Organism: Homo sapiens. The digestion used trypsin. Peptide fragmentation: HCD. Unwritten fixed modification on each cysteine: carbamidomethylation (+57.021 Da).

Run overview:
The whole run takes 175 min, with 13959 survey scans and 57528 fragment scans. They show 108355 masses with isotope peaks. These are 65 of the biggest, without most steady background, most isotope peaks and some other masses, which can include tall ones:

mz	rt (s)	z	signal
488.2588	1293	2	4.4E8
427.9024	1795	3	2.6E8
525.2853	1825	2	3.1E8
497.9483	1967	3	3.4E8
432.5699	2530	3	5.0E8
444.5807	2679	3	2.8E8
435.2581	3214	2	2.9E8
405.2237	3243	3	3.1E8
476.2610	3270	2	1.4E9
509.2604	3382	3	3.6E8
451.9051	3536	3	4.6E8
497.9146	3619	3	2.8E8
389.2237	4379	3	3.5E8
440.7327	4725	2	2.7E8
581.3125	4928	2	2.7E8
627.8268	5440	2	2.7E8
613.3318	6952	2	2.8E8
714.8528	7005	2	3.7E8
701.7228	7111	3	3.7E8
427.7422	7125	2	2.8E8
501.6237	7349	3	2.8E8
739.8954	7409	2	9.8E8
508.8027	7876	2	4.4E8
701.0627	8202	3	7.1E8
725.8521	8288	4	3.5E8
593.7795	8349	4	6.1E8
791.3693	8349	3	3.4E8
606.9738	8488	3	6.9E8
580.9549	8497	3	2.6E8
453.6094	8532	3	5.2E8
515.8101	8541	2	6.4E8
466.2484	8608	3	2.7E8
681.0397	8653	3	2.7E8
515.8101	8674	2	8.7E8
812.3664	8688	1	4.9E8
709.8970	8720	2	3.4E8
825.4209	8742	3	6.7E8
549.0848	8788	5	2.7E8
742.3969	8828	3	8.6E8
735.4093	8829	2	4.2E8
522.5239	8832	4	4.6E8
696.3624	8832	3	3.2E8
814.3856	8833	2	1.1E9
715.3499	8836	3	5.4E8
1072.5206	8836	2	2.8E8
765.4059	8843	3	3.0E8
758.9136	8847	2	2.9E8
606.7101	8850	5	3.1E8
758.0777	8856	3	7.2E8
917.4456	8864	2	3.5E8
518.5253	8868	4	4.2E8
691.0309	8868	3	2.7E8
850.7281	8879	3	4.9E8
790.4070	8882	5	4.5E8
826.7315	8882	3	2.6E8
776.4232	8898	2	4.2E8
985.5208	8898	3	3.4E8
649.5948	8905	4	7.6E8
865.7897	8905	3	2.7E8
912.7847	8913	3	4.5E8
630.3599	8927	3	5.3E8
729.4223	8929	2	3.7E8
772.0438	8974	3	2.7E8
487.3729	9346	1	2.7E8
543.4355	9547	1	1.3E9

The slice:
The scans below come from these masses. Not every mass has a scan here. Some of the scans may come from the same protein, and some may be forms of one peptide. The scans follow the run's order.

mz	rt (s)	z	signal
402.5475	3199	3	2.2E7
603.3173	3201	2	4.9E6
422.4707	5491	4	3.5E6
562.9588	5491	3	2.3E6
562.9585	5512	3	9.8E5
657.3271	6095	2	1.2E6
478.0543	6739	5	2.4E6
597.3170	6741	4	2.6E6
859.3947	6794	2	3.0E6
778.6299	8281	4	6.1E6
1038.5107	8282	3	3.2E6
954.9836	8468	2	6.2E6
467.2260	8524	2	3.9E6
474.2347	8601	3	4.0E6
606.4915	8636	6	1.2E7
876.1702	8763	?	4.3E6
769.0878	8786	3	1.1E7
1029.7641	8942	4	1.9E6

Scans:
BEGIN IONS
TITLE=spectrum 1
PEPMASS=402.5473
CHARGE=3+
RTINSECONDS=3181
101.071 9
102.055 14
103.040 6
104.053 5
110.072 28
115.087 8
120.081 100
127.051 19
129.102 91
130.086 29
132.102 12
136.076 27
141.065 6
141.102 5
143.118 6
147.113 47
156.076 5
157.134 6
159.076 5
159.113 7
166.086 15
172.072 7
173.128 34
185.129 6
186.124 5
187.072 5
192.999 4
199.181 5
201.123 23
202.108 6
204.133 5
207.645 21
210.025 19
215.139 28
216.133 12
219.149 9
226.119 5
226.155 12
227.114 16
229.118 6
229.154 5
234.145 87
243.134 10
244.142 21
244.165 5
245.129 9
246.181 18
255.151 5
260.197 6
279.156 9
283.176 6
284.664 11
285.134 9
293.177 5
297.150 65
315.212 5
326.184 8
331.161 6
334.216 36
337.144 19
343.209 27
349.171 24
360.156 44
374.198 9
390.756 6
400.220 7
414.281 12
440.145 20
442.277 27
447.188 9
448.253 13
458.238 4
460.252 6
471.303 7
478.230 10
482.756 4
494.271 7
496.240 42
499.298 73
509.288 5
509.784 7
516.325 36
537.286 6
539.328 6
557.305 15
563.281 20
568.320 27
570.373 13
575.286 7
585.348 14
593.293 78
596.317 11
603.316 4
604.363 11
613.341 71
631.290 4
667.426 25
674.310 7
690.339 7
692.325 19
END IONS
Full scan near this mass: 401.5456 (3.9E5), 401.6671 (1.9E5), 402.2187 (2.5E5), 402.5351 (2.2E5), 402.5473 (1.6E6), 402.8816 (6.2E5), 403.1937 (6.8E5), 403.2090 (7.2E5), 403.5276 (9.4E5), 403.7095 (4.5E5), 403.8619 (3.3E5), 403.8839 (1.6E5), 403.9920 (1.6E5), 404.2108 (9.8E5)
Ranking:
  SRVVGNPFDSK [99%]
Protein: Aldehyde dehydrogenase, mitochondrial (ALDH2, P05091)
Annotation: y1 = 147.113 | y2 = 234.145 | y3 = 349.171 | y4 = 496.240 | y5 = 593.293 | y5^2 = 297.150 | b2 = 244.142 | b3 = 343.209 | b4 = 442.277 | b5 = 499.298 | b6 = 613.341 | y1-18 = 129.102 | y1-17 = 130.086 | y2-18 = 216.133 | y3-18 = 331.161 | y3-18^2 = 166.086 | y4-18 = 478.230 | y5-18 = 575.286 | b2-17 = 227.114 | b3-17 = 326.184 | b6-17 = 596.317 | a3 = 315.212 | a4 = 414.281 | a5 = 471.303 | a6 = 585.348 | prec^2 = 603.316 | int(GN) = 172.072 | int(PF) = 245.129 | int(PFD) = 360.156 | int(PFDS) = 447.188 | immonium F = 120.081

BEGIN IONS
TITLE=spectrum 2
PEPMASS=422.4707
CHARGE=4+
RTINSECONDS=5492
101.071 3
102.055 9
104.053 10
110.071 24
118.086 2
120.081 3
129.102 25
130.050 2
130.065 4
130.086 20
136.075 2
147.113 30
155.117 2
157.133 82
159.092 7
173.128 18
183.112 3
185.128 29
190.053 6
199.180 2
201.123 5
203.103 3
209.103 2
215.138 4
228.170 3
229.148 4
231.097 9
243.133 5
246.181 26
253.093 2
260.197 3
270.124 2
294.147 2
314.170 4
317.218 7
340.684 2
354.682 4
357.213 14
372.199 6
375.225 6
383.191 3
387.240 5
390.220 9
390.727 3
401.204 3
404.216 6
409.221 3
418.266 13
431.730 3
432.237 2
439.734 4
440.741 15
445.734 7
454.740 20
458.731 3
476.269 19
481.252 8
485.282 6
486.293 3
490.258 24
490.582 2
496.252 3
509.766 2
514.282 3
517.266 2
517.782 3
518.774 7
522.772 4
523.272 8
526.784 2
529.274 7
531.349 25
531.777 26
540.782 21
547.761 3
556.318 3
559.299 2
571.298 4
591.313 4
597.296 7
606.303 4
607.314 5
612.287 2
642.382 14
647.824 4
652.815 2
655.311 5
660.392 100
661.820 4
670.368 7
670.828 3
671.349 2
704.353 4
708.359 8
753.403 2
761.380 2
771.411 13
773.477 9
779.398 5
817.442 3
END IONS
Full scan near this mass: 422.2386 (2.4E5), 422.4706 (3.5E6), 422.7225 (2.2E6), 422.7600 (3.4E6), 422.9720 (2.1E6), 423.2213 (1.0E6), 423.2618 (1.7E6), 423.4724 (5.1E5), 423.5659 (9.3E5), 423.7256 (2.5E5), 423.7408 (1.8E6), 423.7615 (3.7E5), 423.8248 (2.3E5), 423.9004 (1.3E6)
Ranking:
  TVRLWDHATMTEVK [99%]
Protein: Serine-threonine kinase receptor-associated protein (STRAP, Q9Y3F4)
Annotation: y1 = 147.113 | y2 = 246.181 | y3 = 375.225 | y4 = 476.269 | y5 = 607.314 | y6 = 708.359 | y6^2 = 354.682 | y7 = 779.398 | y8^2 = 458.731 | y12^3 = 496.252 | y13^3 = 529.274 | b2 = 201.123 | b6 = 771.411 | b7^2 = 454.740 | b8^2 = 490.258 | b9^2 = 540.782 | b10^2 = 606.303 | y1-18 = 129.102 | y1-17 = 130.086 | y2-18 = 228.170 | y3-18 = 357.213 | y7-18 = 761.380 | b2-18 = 183.112 | b6-18 = 753.403 | b7-18^2 = 445.734 | b8-18^2 = 481.252 | b9-18^2 = 531.777 | b10-18^2 = 597.296 | b11-18^2 = 647.824 | a2 = 173.128 | int(RLWD) = 571.298 | immonium E = 102.055 | immonium M = 104.053 | immonium H = 110.071 | immonium W = 159.092
Probably mixed in: ALELTGLK, charge 2, m/z 422.76; its peaks: b2 = 185.128 | y2 = 260.197 | b3 = 314.170 | y3 = 317.218 | y4 = 418.266 | y5 = 531.349 | y6 = 660.392 | y7 = 773.477

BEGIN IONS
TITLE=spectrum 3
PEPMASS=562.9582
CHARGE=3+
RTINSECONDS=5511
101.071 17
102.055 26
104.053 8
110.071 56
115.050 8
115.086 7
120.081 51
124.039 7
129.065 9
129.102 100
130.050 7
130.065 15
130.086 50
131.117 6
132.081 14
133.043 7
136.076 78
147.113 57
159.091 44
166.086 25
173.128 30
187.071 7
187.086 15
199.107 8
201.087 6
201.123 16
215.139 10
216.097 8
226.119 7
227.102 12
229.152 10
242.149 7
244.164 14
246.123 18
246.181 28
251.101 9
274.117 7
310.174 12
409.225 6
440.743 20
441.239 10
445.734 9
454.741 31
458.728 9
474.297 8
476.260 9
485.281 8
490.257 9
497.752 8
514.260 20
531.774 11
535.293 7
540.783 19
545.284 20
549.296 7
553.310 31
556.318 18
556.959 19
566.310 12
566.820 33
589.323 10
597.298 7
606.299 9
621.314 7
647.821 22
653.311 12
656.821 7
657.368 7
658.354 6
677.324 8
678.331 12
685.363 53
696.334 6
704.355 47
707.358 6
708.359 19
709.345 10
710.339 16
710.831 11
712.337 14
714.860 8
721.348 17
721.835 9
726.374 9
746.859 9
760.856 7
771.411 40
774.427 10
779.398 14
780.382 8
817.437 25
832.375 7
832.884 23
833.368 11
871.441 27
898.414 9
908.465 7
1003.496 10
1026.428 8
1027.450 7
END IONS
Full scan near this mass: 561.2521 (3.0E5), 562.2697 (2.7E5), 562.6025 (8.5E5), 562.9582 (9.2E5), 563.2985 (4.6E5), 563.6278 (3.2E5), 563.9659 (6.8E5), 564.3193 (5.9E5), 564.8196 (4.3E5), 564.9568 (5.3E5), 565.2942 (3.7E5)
The same neutral mass as scan 2, at another charge and at about the same time. Recurring here: that scan's b8^2, b9^2, b10^2, y1, y2, y6, y7 and y8^2.
Ranking:
  TVRLWDHATMTEVK [99%]
Protein: Serine-threonine kinase receptor-associated protein (STRAP, Q9Y3F4)
Annotation: y1 = 147.113 | y2 = 246.181 | y6 = 708.359 | y7 = 779.398 | y8^2 = 458.728 | b2 = 201.123 | b6 = 771.411 | b7 = 908.465 | b7^2 = 454.741 | b8^2 = 490.257 | b9^2 = 540.783 | b10^2 = 606.299 | b11^2 = 656.821 | b12^2 = 721.348 | y1-18 = 129.102 | y1-17 = 130.086 | y2-17 = 229.152 | b7-18^2 = 445.734 | b9-18^2 = 531.774 | b10-18^2 = 597.298 | b11-18^2 = 647.821 | b12-18^2 = 712.337 | a2 = 173.128 | prec-18^3 = 556.959 | immonium E = 102.055 | immonium M = 104.053 | immonium H = 110.071 | immonium W = 159.091

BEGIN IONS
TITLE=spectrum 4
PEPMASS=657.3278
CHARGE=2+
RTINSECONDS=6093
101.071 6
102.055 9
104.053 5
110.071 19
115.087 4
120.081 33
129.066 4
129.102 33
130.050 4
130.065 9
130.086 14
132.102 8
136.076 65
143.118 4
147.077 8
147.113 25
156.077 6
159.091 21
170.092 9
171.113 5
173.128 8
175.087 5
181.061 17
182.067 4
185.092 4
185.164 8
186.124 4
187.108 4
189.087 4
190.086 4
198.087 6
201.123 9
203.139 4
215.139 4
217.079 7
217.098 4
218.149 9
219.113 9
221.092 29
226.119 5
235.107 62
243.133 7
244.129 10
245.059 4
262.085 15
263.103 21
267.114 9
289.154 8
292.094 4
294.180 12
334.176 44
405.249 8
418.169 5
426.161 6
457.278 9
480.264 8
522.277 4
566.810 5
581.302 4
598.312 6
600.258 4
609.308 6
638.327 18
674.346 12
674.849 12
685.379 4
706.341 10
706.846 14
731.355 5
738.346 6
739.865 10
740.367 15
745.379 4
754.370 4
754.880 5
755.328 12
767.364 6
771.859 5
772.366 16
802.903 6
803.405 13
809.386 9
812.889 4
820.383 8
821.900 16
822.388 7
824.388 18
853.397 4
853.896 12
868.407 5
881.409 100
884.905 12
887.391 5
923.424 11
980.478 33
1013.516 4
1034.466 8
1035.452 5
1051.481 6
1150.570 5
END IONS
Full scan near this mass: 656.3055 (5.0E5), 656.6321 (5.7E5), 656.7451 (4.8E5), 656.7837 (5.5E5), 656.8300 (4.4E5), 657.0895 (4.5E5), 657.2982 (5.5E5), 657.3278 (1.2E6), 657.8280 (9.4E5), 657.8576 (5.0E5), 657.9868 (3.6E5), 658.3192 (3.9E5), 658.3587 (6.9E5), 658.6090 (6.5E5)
Ranking:
  YGLVGGEGGRTTF [99%]
Protein: Tenascin-R (TNR, Q92752)
Annotation: y5 = 581.302 | y6 = 638.327 | y7 = 767.364 | y8 = 824.388 | y9 = 881.409 | y10 = 980.478 | b2 = 221.092 | b3 = 334.176 | b9-18 = 772.366 | immonium E = 102.055 | immonium F = 120.081 | immonium Y = 136.076

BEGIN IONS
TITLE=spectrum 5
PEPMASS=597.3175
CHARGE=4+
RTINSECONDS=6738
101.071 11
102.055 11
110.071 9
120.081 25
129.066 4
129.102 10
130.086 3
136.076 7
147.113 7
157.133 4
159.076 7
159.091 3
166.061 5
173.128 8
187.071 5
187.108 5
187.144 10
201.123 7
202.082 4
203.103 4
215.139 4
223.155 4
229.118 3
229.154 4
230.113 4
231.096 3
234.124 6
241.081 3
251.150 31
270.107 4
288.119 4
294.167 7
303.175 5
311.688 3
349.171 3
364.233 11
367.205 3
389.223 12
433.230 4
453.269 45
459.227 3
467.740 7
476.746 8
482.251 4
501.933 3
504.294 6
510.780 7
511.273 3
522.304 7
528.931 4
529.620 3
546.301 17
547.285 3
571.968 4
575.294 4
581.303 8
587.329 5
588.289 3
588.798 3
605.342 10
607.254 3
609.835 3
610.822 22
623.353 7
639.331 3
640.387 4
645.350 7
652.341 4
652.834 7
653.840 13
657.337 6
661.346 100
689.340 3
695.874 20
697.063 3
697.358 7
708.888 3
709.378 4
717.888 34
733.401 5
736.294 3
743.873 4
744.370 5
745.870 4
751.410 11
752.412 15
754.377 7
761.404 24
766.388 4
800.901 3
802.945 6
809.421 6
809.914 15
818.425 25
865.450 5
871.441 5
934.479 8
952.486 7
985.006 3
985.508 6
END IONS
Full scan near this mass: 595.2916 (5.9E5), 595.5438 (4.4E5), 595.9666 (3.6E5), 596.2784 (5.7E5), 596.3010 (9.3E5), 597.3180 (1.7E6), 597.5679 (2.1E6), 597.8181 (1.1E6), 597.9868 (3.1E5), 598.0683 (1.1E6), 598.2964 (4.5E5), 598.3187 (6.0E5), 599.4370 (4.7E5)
Ranking:
  LHLGTTQNSLTEADFRELGRK [99%]
Protein: Vacuolar protein sorting-associated protein 4B (VPS4B, O75351)
Annotation: y1 = 147.113 | y7^2 = 453.269 | y8^2 = 510.780 | y9^2 = 546.301 | y10^2 = 610.822 | y11^2 = 661.346 | y12^2 = 717.888 | y13^2 = 761.404 | y14^2 = 818.425 | b2 = 251.150 | b3 = 364.233 | b5 = 522.304 | b6 = 623.353 | b7 = 751.410 | b8 = 865.450 | b8^2 = 433.230 | b9 = 952.486 | b9^2 = 476.746 | y1-18 = 129.102 | y1-17 = 130.086 | y11-18^2 = 652.341 | y11-17^2 = 652.834 | y12-18^2 = 708.888 | y12-17^2 = 709.378 | y14-18^2 = 809.421 | y14-17^2 = 809.914 | b5-18 = 504.294 | b6-18 = 605.342 | b6-18^2 = 303.175 | b7-18 = 733.401 | b7-18^2 = 367.205 | b9-18 = 934.479 | b9-18^2 = 467.740 | b11-17^2 = 575.294 | b12-18^2 = 639.331 | a2 = 223.155 | int(GT) = 159.076 | int(SL-28) = 173.128 | int(AD) = 187.071 | int(LT-28) = 187.144 | int(SL) = 201.123 | int(NS) = 202.082 | int(TT) = 203.103 | int(LT) = 215.139 | int(TQ) = 230.113 | int(TE) = 231.096 | immonium Q = 101.071 | immonium E = 102.055 | immonium H = 110.071 | immonium F = 120.081

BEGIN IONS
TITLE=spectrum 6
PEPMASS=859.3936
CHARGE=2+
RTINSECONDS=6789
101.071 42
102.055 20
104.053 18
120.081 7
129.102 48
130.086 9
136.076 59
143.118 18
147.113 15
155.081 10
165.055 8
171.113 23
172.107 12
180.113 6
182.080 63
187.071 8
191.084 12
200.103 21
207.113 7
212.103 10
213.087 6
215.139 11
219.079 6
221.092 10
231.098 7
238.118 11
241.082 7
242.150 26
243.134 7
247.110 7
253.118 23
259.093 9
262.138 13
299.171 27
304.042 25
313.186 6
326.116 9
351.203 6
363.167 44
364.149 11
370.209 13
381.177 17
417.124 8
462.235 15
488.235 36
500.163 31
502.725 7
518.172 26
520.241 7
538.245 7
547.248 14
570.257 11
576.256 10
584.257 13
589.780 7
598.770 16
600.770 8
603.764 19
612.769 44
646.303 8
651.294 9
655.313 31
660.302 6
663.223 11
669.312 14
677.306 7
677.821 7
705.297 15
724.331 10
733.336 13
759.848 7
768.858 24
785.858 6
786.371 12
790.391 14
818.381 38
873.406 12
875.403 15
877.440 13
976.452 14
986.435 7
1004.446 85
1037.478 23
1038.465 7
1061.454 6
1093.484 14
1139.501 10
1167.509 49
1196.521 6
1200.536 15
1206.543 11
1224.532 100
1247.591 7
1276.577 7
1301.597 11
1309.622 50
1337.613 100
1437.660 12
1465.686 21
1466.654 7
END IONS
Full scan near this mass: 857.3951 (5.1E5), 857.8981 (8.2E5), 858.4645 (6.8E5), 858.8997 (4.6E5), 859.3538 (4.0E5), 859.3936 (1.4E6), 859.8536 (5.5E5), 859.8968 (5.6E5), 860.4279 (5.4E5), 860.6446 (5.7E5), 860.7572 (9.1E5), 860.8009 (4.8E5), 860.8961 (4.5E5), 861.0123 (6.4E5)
Ranking:
  MSGSGRELGEYGLQAY [99%]
Protein: Aldehyde dehydrogenase, mitochondrial (ALDH2, P05091)
Annotation: y1 = 182.080 | y2 = 253.118 | y3 = 381.177 | b2 = 219.079 | b6 = 576.256 | b7 = 705.297 | b8 = 818.381 | b9 = 875.403 | b10 = 1004.446 | b10^2 = 502.725 | b11 = 1167.509 | b11^2 = 584.257 | b12 = 1224.532 | b12^2 = 612.769 | b13 = 1337.613 | b13^2 = 669.312 | b14^2 = 733.336 | b15^2 = 768.858 | y3-18 = 363.167 | y3-17 = 364.149 | b10-18 = 986.435 | b12-18^2 = 603.764 | b13-18^2 = 660.302 | b14-18^2 = 724.331 | b15-18^2 = 759.848 | a2 = 191.084 | a7 = 677.306 | a8 = 790.391 | a10 = 976.452 | a13 = 1309.622 | int(LG-28) = 143.118 | int(LG) = 171.113 | int(QA-28) = 172.107 | int(GE) = 187.071 | int(QA) = 200.103 | int(EL-28) = 215.139 | int(YG) = 221.092 | int(LQ) = 242.150 | int(EL) = 243.134 | int(GLQ) = 299.171 | int(LQA) = 313.186 | int(GLQA) = 370.209 | int(YGLQ) = 462.235 | immonium Q = 101.071 | immonium E = 102.055 | immonium M = 104.053 | immonium Y = 136.076

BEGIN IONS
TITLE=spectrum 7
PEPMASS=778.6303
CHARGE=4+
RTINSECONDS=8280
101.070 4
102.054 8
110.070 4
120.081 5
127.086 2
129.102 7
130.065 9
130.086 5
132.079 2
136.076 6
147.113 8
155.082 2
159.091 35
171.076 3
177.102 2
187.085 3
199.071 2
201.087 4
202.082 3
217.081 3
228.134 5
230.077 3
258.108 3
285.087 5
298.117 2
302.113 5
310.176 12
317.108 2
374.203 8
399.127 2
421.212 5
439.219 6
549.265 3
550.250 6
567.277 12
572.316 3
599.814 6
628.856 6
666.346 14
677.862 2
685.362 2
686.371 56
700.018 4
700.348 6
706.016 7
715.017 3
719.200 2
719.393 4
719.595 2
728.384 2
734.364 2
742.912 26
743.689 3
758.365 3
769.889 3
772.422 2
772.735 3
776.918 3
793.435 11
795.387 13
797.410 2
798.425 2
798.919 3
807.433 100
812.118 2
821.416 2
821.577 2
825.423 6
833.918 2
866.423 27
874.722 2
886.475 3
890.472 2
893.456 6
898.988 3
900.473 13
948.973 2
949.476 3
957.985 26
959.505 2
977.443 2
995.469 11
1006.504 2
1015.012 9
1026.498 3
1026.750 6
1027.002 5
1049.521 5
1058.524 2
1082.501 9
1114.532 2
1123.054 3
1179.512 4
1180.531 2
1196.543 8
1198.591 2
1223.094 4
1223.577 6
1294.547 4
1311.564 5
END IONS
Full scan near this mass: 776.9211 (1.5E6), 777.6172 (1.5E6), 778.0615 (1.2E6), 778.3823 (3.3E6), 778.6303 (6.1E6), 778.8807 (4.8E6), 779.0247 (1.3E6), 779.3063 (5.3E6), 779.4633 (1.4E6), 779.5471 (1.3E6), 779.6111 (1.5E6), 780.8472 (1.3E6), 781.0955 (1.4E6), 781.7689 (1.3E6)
Ranking:
  NLRVGSRTATSLDLEWDNSEAEVQEYK selected as M+1 [99%]
Protein: Tenascin-R (TNR, Q92752)
Annotation: y1 = 147.113 | y2 = 310.176 | y3 = 439.219 | y4 = 567.277 | y5 = 666.346 | y6 = 795.387 | y7 = 866.423 | y8 = 995.469 | y9 = 1082.501 | y10 = 1196.543 | y11 = 1311.564 | b2 = 228.134 | b11^2 = 572.316 | b12^2 = 628.856 | b13^2 = 686.371 | b14^2 = 742.912 | b15^2 = 807.433 | b16^2 = 900.473 | b17^2 = 957.985 | b18^2 = 1015.012 | b19^2 = 1058.524 | b19^3 = 706.016 | b20^2 = 1123.054 | b22^2 = 1223.094 | y1-18 = 129.102 | y1-17 = 130.086 | y3-18 = 421.212 | y4-18 = 549.265 | y4-17 = 550.250 | y10-17 = 1179.512 | y11-17 = 1294.547 | b13-17^2 = 677.862 | b15-18^2 = 798.425 | b15-17^2 = 798.919 | b17-18^2 = 948.973 | b17-17^2 = 949.476 | b19-18^2 = 1049.521 | b20-17^2 = 1114.532 | int(SE-18) = 199.071 | int(EA) = 201.087 | int(NS) = 202.082 | int(SE) = 217.081 | int(DN) = 230.077 | int(QE) = 258.108 | int(WD) = 302.113 | int(DNS) = 317.108 | immonium Q = 101.070 | immonium E = 102.054 | immonium Y = 136.076 | immonium W = 159.091

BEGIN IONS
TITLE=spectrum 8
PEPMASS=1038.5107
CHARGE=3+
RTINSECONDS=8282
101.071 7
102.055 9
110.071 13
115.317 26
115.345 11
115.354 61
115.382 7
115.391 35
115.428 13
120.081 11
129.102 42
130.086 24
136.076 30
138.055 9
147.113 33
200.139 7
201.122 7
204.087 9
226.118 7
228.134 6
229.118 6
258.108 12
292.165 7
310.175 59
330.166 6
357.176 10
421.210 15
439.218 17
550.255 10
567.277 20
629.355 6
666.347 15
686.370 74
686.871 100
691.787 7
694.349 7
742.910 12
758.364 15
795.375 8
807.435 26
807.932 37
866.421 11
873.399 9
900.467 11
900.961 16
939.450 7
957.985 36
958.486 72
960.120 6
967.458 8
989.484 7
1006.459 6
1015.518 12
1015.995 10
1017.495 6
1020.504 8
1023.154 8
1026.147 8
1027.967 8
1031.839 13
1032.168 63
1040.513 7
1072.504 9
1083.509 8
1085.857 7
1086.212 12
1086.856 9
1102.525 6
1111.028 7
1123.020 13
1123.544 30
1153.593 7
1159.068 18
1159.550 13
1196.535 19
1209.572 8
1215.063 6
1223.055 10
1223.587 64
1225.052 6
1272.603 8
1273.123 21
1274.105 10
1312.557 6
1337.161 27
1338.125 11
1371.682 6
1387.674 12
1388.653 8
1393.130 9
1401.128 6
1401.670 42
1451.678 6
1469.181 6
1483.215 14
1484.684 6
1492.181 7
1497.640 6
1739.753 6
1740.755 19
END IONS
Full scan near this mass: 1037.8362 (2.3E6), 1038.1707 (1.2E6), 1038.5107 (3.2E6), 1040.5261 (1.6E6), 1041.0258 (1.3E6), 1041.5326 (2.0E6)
Ranking:
  NLRVGSRTATSLDLEWDN(deam)SEAEVQEYK selected as M+2 [60%]
  N(deam)LRVGSRTATSLDLEWDNSEAEVQEYK selected as M+2 [15%]
  NLRVGSRTATSLDLEWDNSEAEVQEYK selected as M+3 [10%]
Deamidation and a 13C precursor both add about 1 Da.
Protein: Tenascin-R (TNR, Q92752)
Annotation for the first candidate: y1 = 147.113 | y2 = 310.175 | y3 = 439.218 | y4 = 567.277 | y5 = 666.347 | y6 = 795.375 | y7 = 866.421 | y11 = 1312.557 | y14 = 1740.755 | b2 = 228.134 | b13^2 = 686.370 | b14^2 = 742.910 | b15^2 = 807.435 | b16^2 = 900.467 | b17^2 = 957.985 | b18^2 = 1015.518 | b20^2 = 1123.544 | b21^2 = 1159.068 | b22^2 = 1223.587 | b23^2 = 1273.123 | b24^2 = 1337.161 | b25^2 = 1401.670 | b26^2 = 1483.215 | y1-18 = 129.102 | y1-17 = 130.086 | y2-18 = 292.165 | y3-18 = 421.210 | y4-17 = 550.255 | b22-17^2 = 1215.063 | b25-17^2 = 1393.130 | a2 = 200.139 | prec-18^3 = 1031.839 | prec-17^3 = 1032.168 | int(SL) = 201.122 | int(LD) = 229.118 | int(QE) = 258.108 | int(EVQ) = 357.176 | immonium Q = 101.071 | immonium E = 102.055 | immonium Y = 136.076 | b13^2 13C = 686.871 | b15^2 13C = 807.932 | b16^2 13C = 900.961 | b17^2 13C = 958.486

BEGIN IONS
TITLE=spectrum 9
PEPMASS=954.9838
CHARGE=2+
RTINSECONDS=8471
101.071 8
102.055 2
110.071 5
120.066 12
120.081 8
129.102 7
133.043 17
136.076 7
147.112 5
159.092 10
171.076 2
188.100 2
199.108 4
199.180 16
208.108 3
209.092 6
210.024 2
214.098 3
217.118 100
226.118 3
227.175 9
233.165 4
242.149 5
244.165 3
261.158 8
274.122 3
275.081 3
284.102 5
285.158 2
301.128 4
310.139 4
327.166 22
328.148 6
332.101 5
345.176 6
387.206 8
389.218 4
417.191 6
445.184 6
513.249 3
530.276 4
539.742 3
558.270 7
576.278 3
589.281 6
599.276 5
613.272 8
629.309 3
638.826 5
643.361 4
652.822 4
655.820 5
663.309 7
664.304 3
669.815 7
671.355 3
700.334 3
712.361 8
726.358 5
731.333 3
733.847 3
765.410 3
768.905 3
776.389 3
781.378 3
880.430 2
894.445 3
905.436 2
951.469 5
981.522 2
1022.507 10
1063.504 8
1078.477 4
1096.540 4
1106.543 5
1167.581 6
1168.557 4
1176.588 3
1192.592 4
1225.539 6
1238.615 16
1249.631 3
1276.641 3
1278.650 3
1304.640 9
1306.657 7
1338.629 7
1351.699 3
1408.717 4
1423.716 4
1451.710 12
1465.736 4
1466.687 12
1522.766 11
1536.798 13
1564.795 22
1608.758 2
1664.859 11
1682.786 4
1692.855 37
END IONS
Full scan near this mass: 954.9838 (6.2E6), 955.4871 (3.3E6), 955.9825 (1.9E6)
Ranking:
  LLCGGGIAADRGYFIQPT [99%]
Protein: Aldehyde dehydrogenase, mitochondrial (ALDH2, P05091)
Annotation: y1 = 120.066 | y2 = 217.118 | y3 = 345.176 | y8 = 981.522 | y9 = 1096.540 | y10 = 1167.581 | y11 = 1238.615 | y12 = 1351.699 | y13 = 1408.717 | y14 = 1465.736 | y15 = 1522.766 | y16 = 1682.786 | b2 = 227.175 | b3 = 387.206 | b6 = 558.270 | b7 = 671.355 | b13 = 1304.640 | b13^2 = 652.822 | b14 = 1451.710 | b14^2 = 726.358 | b15 = 1564.795 | b16 = 1692.855 | y1-18 = 102.055 | y2-18 = 199.108 | y3-18 = 327.166 | y3-17 = 328.148 | a2 = 199.180 | a6 = 530.276 | a7 = 643.361 | a13 = 1276.641 | a14 = 1423.716 | a15 = 1536.798 | a16 = 1664.859 | int(QP) = 226.118 | int(FI-28) = 233.165 | int(IQ) = 242.149 | int(FI) = 261.158 | int(LC) = 274.122 | int(CGG) = 275.081 | int(GGGI) = 285.158 | int(CGGG) = 332.101 | int(FIQ) = 389.218 | immonium Q = 101.071 | immonium F = 120.081 | immonium C(cam) = 133.043 | immonium Y = 136.076

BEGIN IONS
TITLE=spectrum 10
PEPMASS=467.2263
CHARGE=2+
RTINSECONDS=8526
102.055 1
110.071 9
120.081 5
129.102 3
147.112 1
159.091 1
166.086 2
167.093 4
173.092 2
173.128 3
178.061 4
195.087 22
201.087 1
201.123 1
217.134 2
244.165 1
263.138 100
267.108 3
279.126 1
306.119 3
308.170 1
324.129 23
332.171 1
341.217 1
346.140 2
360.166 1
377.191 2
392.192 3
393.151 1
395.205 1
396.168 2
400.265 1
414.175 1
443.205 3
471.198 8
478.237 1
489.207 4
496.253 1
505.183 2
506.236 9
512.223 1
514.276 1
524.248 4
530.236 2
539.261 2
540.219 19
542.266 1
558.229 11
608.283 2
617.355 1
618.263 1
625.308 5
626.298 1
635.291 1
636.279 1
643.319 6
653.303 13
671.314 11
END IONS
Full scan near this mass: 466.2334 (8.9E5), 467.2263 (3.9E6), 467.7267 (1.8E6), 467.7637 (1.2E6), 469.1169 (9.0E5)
Ranking:
  GHEFSIPF [99%]
Protein: Tenascin-R (TNR, Q92752)
Annotation: y1 = 166.086 | y2 = 263.138 | b2 = 195.087 | b3 = 324.129 | b4 = 471.198 | b5 = 558.229 | b6 = 671.314 | b3-18 = 306.119 | b5-18 = 540.219 | b6-18 = 653.303 | a2 = 167.093 | a4 = 443.205 | a5 = 530.236 | a6 = 643.319 | int(SI-28) = 173.128 | int(SI) = 201.123 | int(HE) = 267.108 | int(HEF-18) = 396.168 | int(HEF) = 414.175 | immonium E = 102.055 | immonium H = 110.071 | immonium F = 120.081

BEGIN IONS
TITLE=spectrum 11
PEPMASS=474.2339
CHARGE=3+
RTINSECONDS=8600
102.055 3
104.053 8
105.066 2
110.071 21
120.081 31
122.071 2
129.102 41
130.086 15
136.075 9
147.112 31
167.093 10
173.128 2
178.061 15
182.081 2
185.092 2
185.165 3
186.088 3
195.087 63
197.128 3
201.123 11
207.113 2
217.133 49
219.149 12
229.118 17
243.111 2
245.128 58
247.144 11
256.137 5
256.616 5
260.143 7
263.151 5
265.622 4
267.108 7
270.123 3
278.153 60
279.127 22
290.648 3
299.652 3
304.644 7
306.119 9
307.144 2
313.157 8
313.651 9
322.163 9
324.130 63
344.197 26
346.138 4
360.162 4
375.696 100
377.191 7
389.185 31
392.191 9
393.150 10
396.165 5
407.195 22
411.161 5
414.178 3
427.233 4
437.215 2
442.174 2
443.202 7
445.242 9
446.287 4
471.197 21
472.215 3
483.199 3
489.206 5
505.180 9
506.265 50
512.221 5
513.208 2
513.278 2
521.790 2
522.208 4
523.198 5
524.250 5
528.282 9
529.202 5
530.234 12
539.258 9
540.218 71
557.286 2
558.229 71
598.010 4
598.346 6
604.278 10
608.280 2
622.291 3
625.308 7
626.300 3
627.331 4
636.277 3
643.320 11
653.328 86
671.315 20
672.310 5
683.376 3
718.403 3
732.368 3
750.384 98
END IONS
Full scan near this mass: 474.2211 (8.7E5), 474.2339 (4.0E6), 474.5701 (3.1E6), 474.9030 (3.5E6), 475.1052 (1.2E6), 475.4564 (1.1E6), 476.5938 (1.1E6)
Against scan 10, the neutral mass is about 487.24 Da heavier. The peaks in common include scan 10's b2, b3, b4, b5 and b6. Shifted by that mass: that scan's y1 to 653.328 (y5 here), y2 to 750.384 (y6 here).
Ranking:
  GHEFSIPFVEMK [99%]
Protein: Tenascin-R (TNR, Q92752)
Annotation: y1 = 147.112 | y2 = 278.153 | y3 = 407.195 | y4 = 506.265 | y5 = 653.328 | y6 = 750.384 | y6^2 = 375.696 | b2 = 195.087 | b3 = 324.130 | b4 = 471.197 | b5 = 558.229 | b6 = 671.315 | y1-18 = 129.102 | y1-17 = 130.086 | y2-18 = 260.143 | y3-18 = 389.185 | y6-18 = 732.368 | b3-18 = 306.119 | b5-18 = 540.218 | a2 = 167.093 | a4 = 443.202 | a5 = 530.234 | a6 = 643.320 | int(SI-28) = 173.128 | int(SI) = 201.123 | int(PF-28) = 217.133 | int(FV-28) = 219.149 | int(VE) = 229.118 | int(PF) = 245.128 | int(FV) = 247.144 | int(HE) = 267.108 | int(PFV) = 344.197 | int(HEF-18) = 396.165 | int(HEF) = 414.178 | int(FSIP) = 445.242 | int(PFVEM) = 604.278 | immonium E = 102.055 | immonium M = 104.053 | immonium H = 110.071 | immonium F = 120.081

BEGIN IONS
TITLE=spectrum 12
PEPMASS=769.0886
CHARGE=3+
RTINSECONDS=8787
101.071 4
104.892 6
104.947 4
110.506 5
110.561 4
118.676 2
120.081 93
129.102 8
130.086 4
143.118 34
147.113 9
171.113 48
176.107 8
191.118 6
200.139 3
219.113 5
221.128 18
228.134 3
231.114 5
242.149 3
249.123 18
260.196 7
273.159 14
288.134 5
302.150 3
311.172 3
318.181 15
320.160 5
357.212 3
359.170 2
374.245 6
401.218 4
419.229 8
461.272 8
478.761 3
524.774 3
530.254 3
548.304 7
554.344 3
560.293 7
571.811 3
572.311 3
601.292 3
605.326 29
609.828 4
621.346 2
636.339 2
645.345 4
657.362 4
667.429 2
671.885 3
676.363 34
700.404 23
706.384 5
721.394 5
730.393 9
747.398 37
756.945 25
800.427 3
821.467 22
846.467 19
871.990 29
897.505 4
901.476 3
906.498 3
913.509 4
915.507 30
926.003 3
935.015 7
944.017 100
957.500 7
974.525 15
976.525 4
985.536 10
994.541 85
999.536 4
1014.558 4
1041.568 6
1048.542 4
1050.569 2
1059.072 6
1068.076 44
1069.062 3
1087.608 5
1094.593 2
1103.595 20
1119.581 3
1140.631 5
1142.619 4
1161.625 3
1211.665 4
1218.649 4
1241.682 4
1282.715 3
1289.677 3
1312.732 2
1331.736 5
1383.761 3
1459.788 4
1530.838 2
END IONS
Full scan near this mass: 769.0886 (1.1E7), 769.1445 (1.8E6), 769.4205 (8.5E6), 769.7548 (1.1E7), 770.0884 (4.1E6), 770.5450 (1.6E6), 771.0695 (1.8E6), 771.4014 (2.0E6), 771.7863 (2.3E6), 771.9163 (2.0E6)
Ranking:
  VAFTGSTEIGRVIQVAAGSSNLK [99%]
Protein: Aldehyde dehydrogenase, mitochondrial (ALDH2, P05091)
Annotation: y1 = 147.113 | y2 = 260.196 | y4 = 461.272 | y5 = 548.304 | y6 = 605.326 | y7 = 676.363 | y8 = 747.398 | y9 = 846.467 | y10 = 974.525 | y11 = 1087.608 | y14^2 = 700.404 | y15^2 = 756.945 | y16^2 = 821.467 | y17^2 = 871.990 | y18^2 = 915.507 | y19^2 = 944.017 | y20^2 = 994.541 | y21^2 = 1068.076 | y22^2 = 1103.595 | b2 = 171.113 | b3 = 318.181 | b4 = 419.229 | b11 = 1119.581 | b11^2 = 560.293 | b12 = 1218.649 | b12^2 = 609.828 | b13 = 1331.736 | b14 = 1459.788 | b14^2 = 730.393 | y1-18 = 129.102 | y1-17 = 130.086 | y3-17 = 357.212 | y10-17 = 957.500 | y10-18^2 = 478.761 | y18-18^2 = 906.498 | y19-18^2 = 935.015 | y20-18^2 = 985.536 | y21-18^2 = 1059.072 | y22-18^2 = 1094.593 | b4-18 = 401.218 | b13-18^2 = 657.362 | b14-18^2 = 721.394 | a2 = 143.118 | int(AF-28) = 191.118 | int(QV-28) = 200.139 | int(AF) = 219.113 | int(FT-28) = 221.128 | int(QV) = 228.134 | int(FT-18) = 231.114 | int(IQ) = 242.149 | int(FT) = 249.123 | int(AFT-18) = 302.150 | int(AFT) = 320.160 | immonium Q = 101.071 | immonium F = 120.081

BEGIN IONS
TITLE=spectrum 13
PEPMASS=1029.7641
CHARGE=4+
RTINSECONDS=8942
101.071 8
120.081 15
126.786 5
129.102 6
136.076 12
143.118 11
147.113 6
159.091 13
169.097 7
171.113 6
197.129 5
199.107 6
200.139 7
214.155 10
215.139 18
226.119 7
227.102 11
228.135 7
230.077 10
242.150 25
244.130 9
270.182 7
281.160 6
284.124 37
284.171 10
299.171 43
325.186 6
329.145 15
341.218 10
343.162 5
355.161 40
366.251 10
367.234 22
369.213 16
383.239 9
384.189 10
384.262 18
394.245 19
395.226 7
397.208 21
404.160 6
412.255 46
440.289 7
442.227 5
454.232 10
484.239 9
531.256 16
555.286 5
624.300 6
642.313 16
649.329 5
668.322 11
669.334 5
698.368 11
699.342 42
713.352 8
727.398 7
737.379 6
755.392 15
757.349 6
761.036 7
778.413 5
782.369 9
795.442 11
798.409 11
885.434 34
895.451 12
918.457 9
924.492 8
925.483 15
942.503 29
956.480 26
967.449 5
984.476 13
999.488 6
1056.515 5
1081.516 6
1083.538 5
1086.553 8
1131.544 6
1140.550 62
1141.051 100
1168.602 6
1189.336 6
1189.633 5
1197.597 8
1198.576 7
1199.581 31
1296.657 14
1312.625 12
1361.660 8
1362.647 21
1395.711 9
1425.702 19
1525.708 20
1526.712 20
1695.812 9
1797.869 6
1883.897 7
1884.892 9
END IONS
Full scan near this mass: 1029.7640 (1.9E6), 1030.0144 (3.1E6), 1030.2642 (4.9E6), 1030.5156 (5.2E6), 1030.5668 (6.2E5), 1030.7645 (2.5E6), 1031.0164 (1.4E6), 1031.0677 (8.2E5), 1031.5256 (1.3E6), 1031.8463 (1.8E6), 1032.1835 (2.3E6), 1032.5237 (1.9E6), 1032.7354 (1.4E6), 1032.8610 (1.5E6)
Ranking:
  QLGIPTANFPEQVVDNLPADISTGIYYGWASVGSGDVHK [99%]
Protein: Riboflavin kinase (RFK, Q969G6)
Annotation: y1 = 147.113 | y2 = 284.171 | y3 = 383.239 | y5 = 555.286 | y6 = 642.313 | y7 = 699.342 | y8 = 798.409 | y9 = 885.434 | y10 = 956.480 | y12 = 1199.581 | y13 = 1362.647 | y14 = 1525.708 | y16 = 1695.812 | y18 = 1883.897 | y20^2 = 1056.515 | y22^2 = 1140.550 | b2 = 242.150 | b3 = 299.171 | b4 = 412.255 | b8 = 795.442 | b9 = 942.503 | b11 = 1168.602 | b12 = 1296.657 | y1-18 = 129.102 | y22-18^2 = 1131.544 | b3-18 = 281.160 | b4-18 = 394.245 | b4-17 = 395.226 | b8-17 = 778.413 | b9-18 = 924.492 | b9-17 = 925.483 | a1 = 101.071 | a2 = 214.155 | a4 = 384.262 | int(LG-28) = 143.118 | int(PA) = 169.097 | int(LG) = 171.113 | int(PT) = 199.107 | int(QV-28) = 200.139 | int(SVG-18) = 226.119 | int(PE) = 227.102 | int(QV) = 228.135 | int(DN) = 230.077 | int(SVG) = 244.130 | int(PAD) = 284.124 | int(NLP) = 325.186 | int(VDN) = 329.145 | int(DNL) = 343.162 | int(PEQ) = 355.161 | int(GIPT) = 369.213 | int(PTAN) = 384.189 | int(LPAD) = 397.208 | int(QVVD) = 442.227 | int(PEQV) = 454.232 | int(PADIS) = 484.239 | int(PTANF) = 531.256 | int(PEQVVD) = 668.322 | immonium F = 120.081 | immonium Y = 136.076 | immonium W = 159.091 | y22^2 13C = 1141.051 | y14 13C = 1526.712 | y18 13C = 1884.892

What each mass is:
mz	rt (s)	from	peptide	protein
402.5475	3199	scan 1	SRVVGNPFDSK	ALDH2
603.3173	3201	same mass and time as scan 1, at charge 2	SRVVGNPFDSK	ALDH2
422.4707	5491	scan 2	TVRLWDHATMTEVK	STRAP
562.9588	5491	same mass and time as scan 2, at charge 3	TVRLWDHATMTEVK	STRAP
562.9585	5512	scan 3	TVRLWDHATMTEVK	STRAP
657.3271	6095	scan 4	YGLVGGEGGRTTF	TNR
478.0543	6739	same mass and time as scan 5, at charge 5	LHLGTTQNSLTEADFRELGRK	VPS4B
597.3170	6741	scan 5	LHLGTTQNSLTEADFRELGRK	VPS4B
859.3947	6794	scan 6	MSGSGRELGEYGLQAY	ALDH2
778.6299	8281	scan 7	NLRVGSRTATSLDLEWDNSEAEVQEYK selected as M+1	TNR
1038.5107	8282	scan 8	NLRVGSRTATSLDLEWDN(deam)SEAEVQEYK selected as M+2 (uncertain)	TNR
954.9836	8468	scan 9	LLCGGGIAADRGYFIQPT	ALDH2
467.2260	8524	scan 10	GHEFSIPF	TNR
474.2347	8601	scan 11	GHEFSIPFVEMK	TNR
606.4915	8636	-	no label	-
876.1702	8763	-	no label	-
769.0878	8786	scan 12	VAFTGSTEIGRVIQVAAGSSNLK	ALDH2
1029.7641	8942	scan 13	QLGIPTANFPEQVVDNLPADISTGIYYGWASVGSGDVHK	RFK

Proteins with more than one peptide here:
- Scans 1, 6, 9 and 12: 4 peptides of Aldehyde dehydrogenase, mitochondrial (ALDH2, P05091). These scans cover residues 258-280, 345-355, 384-401 and 487-502 of its 517 residues.
- Scans 4, 7, 8, 10 and 11: 4 peptides of Tenascin-R (TNR, Q92752). These scans cover residues 538-550, 599-625 and 1328-1339 of its 1358 residues.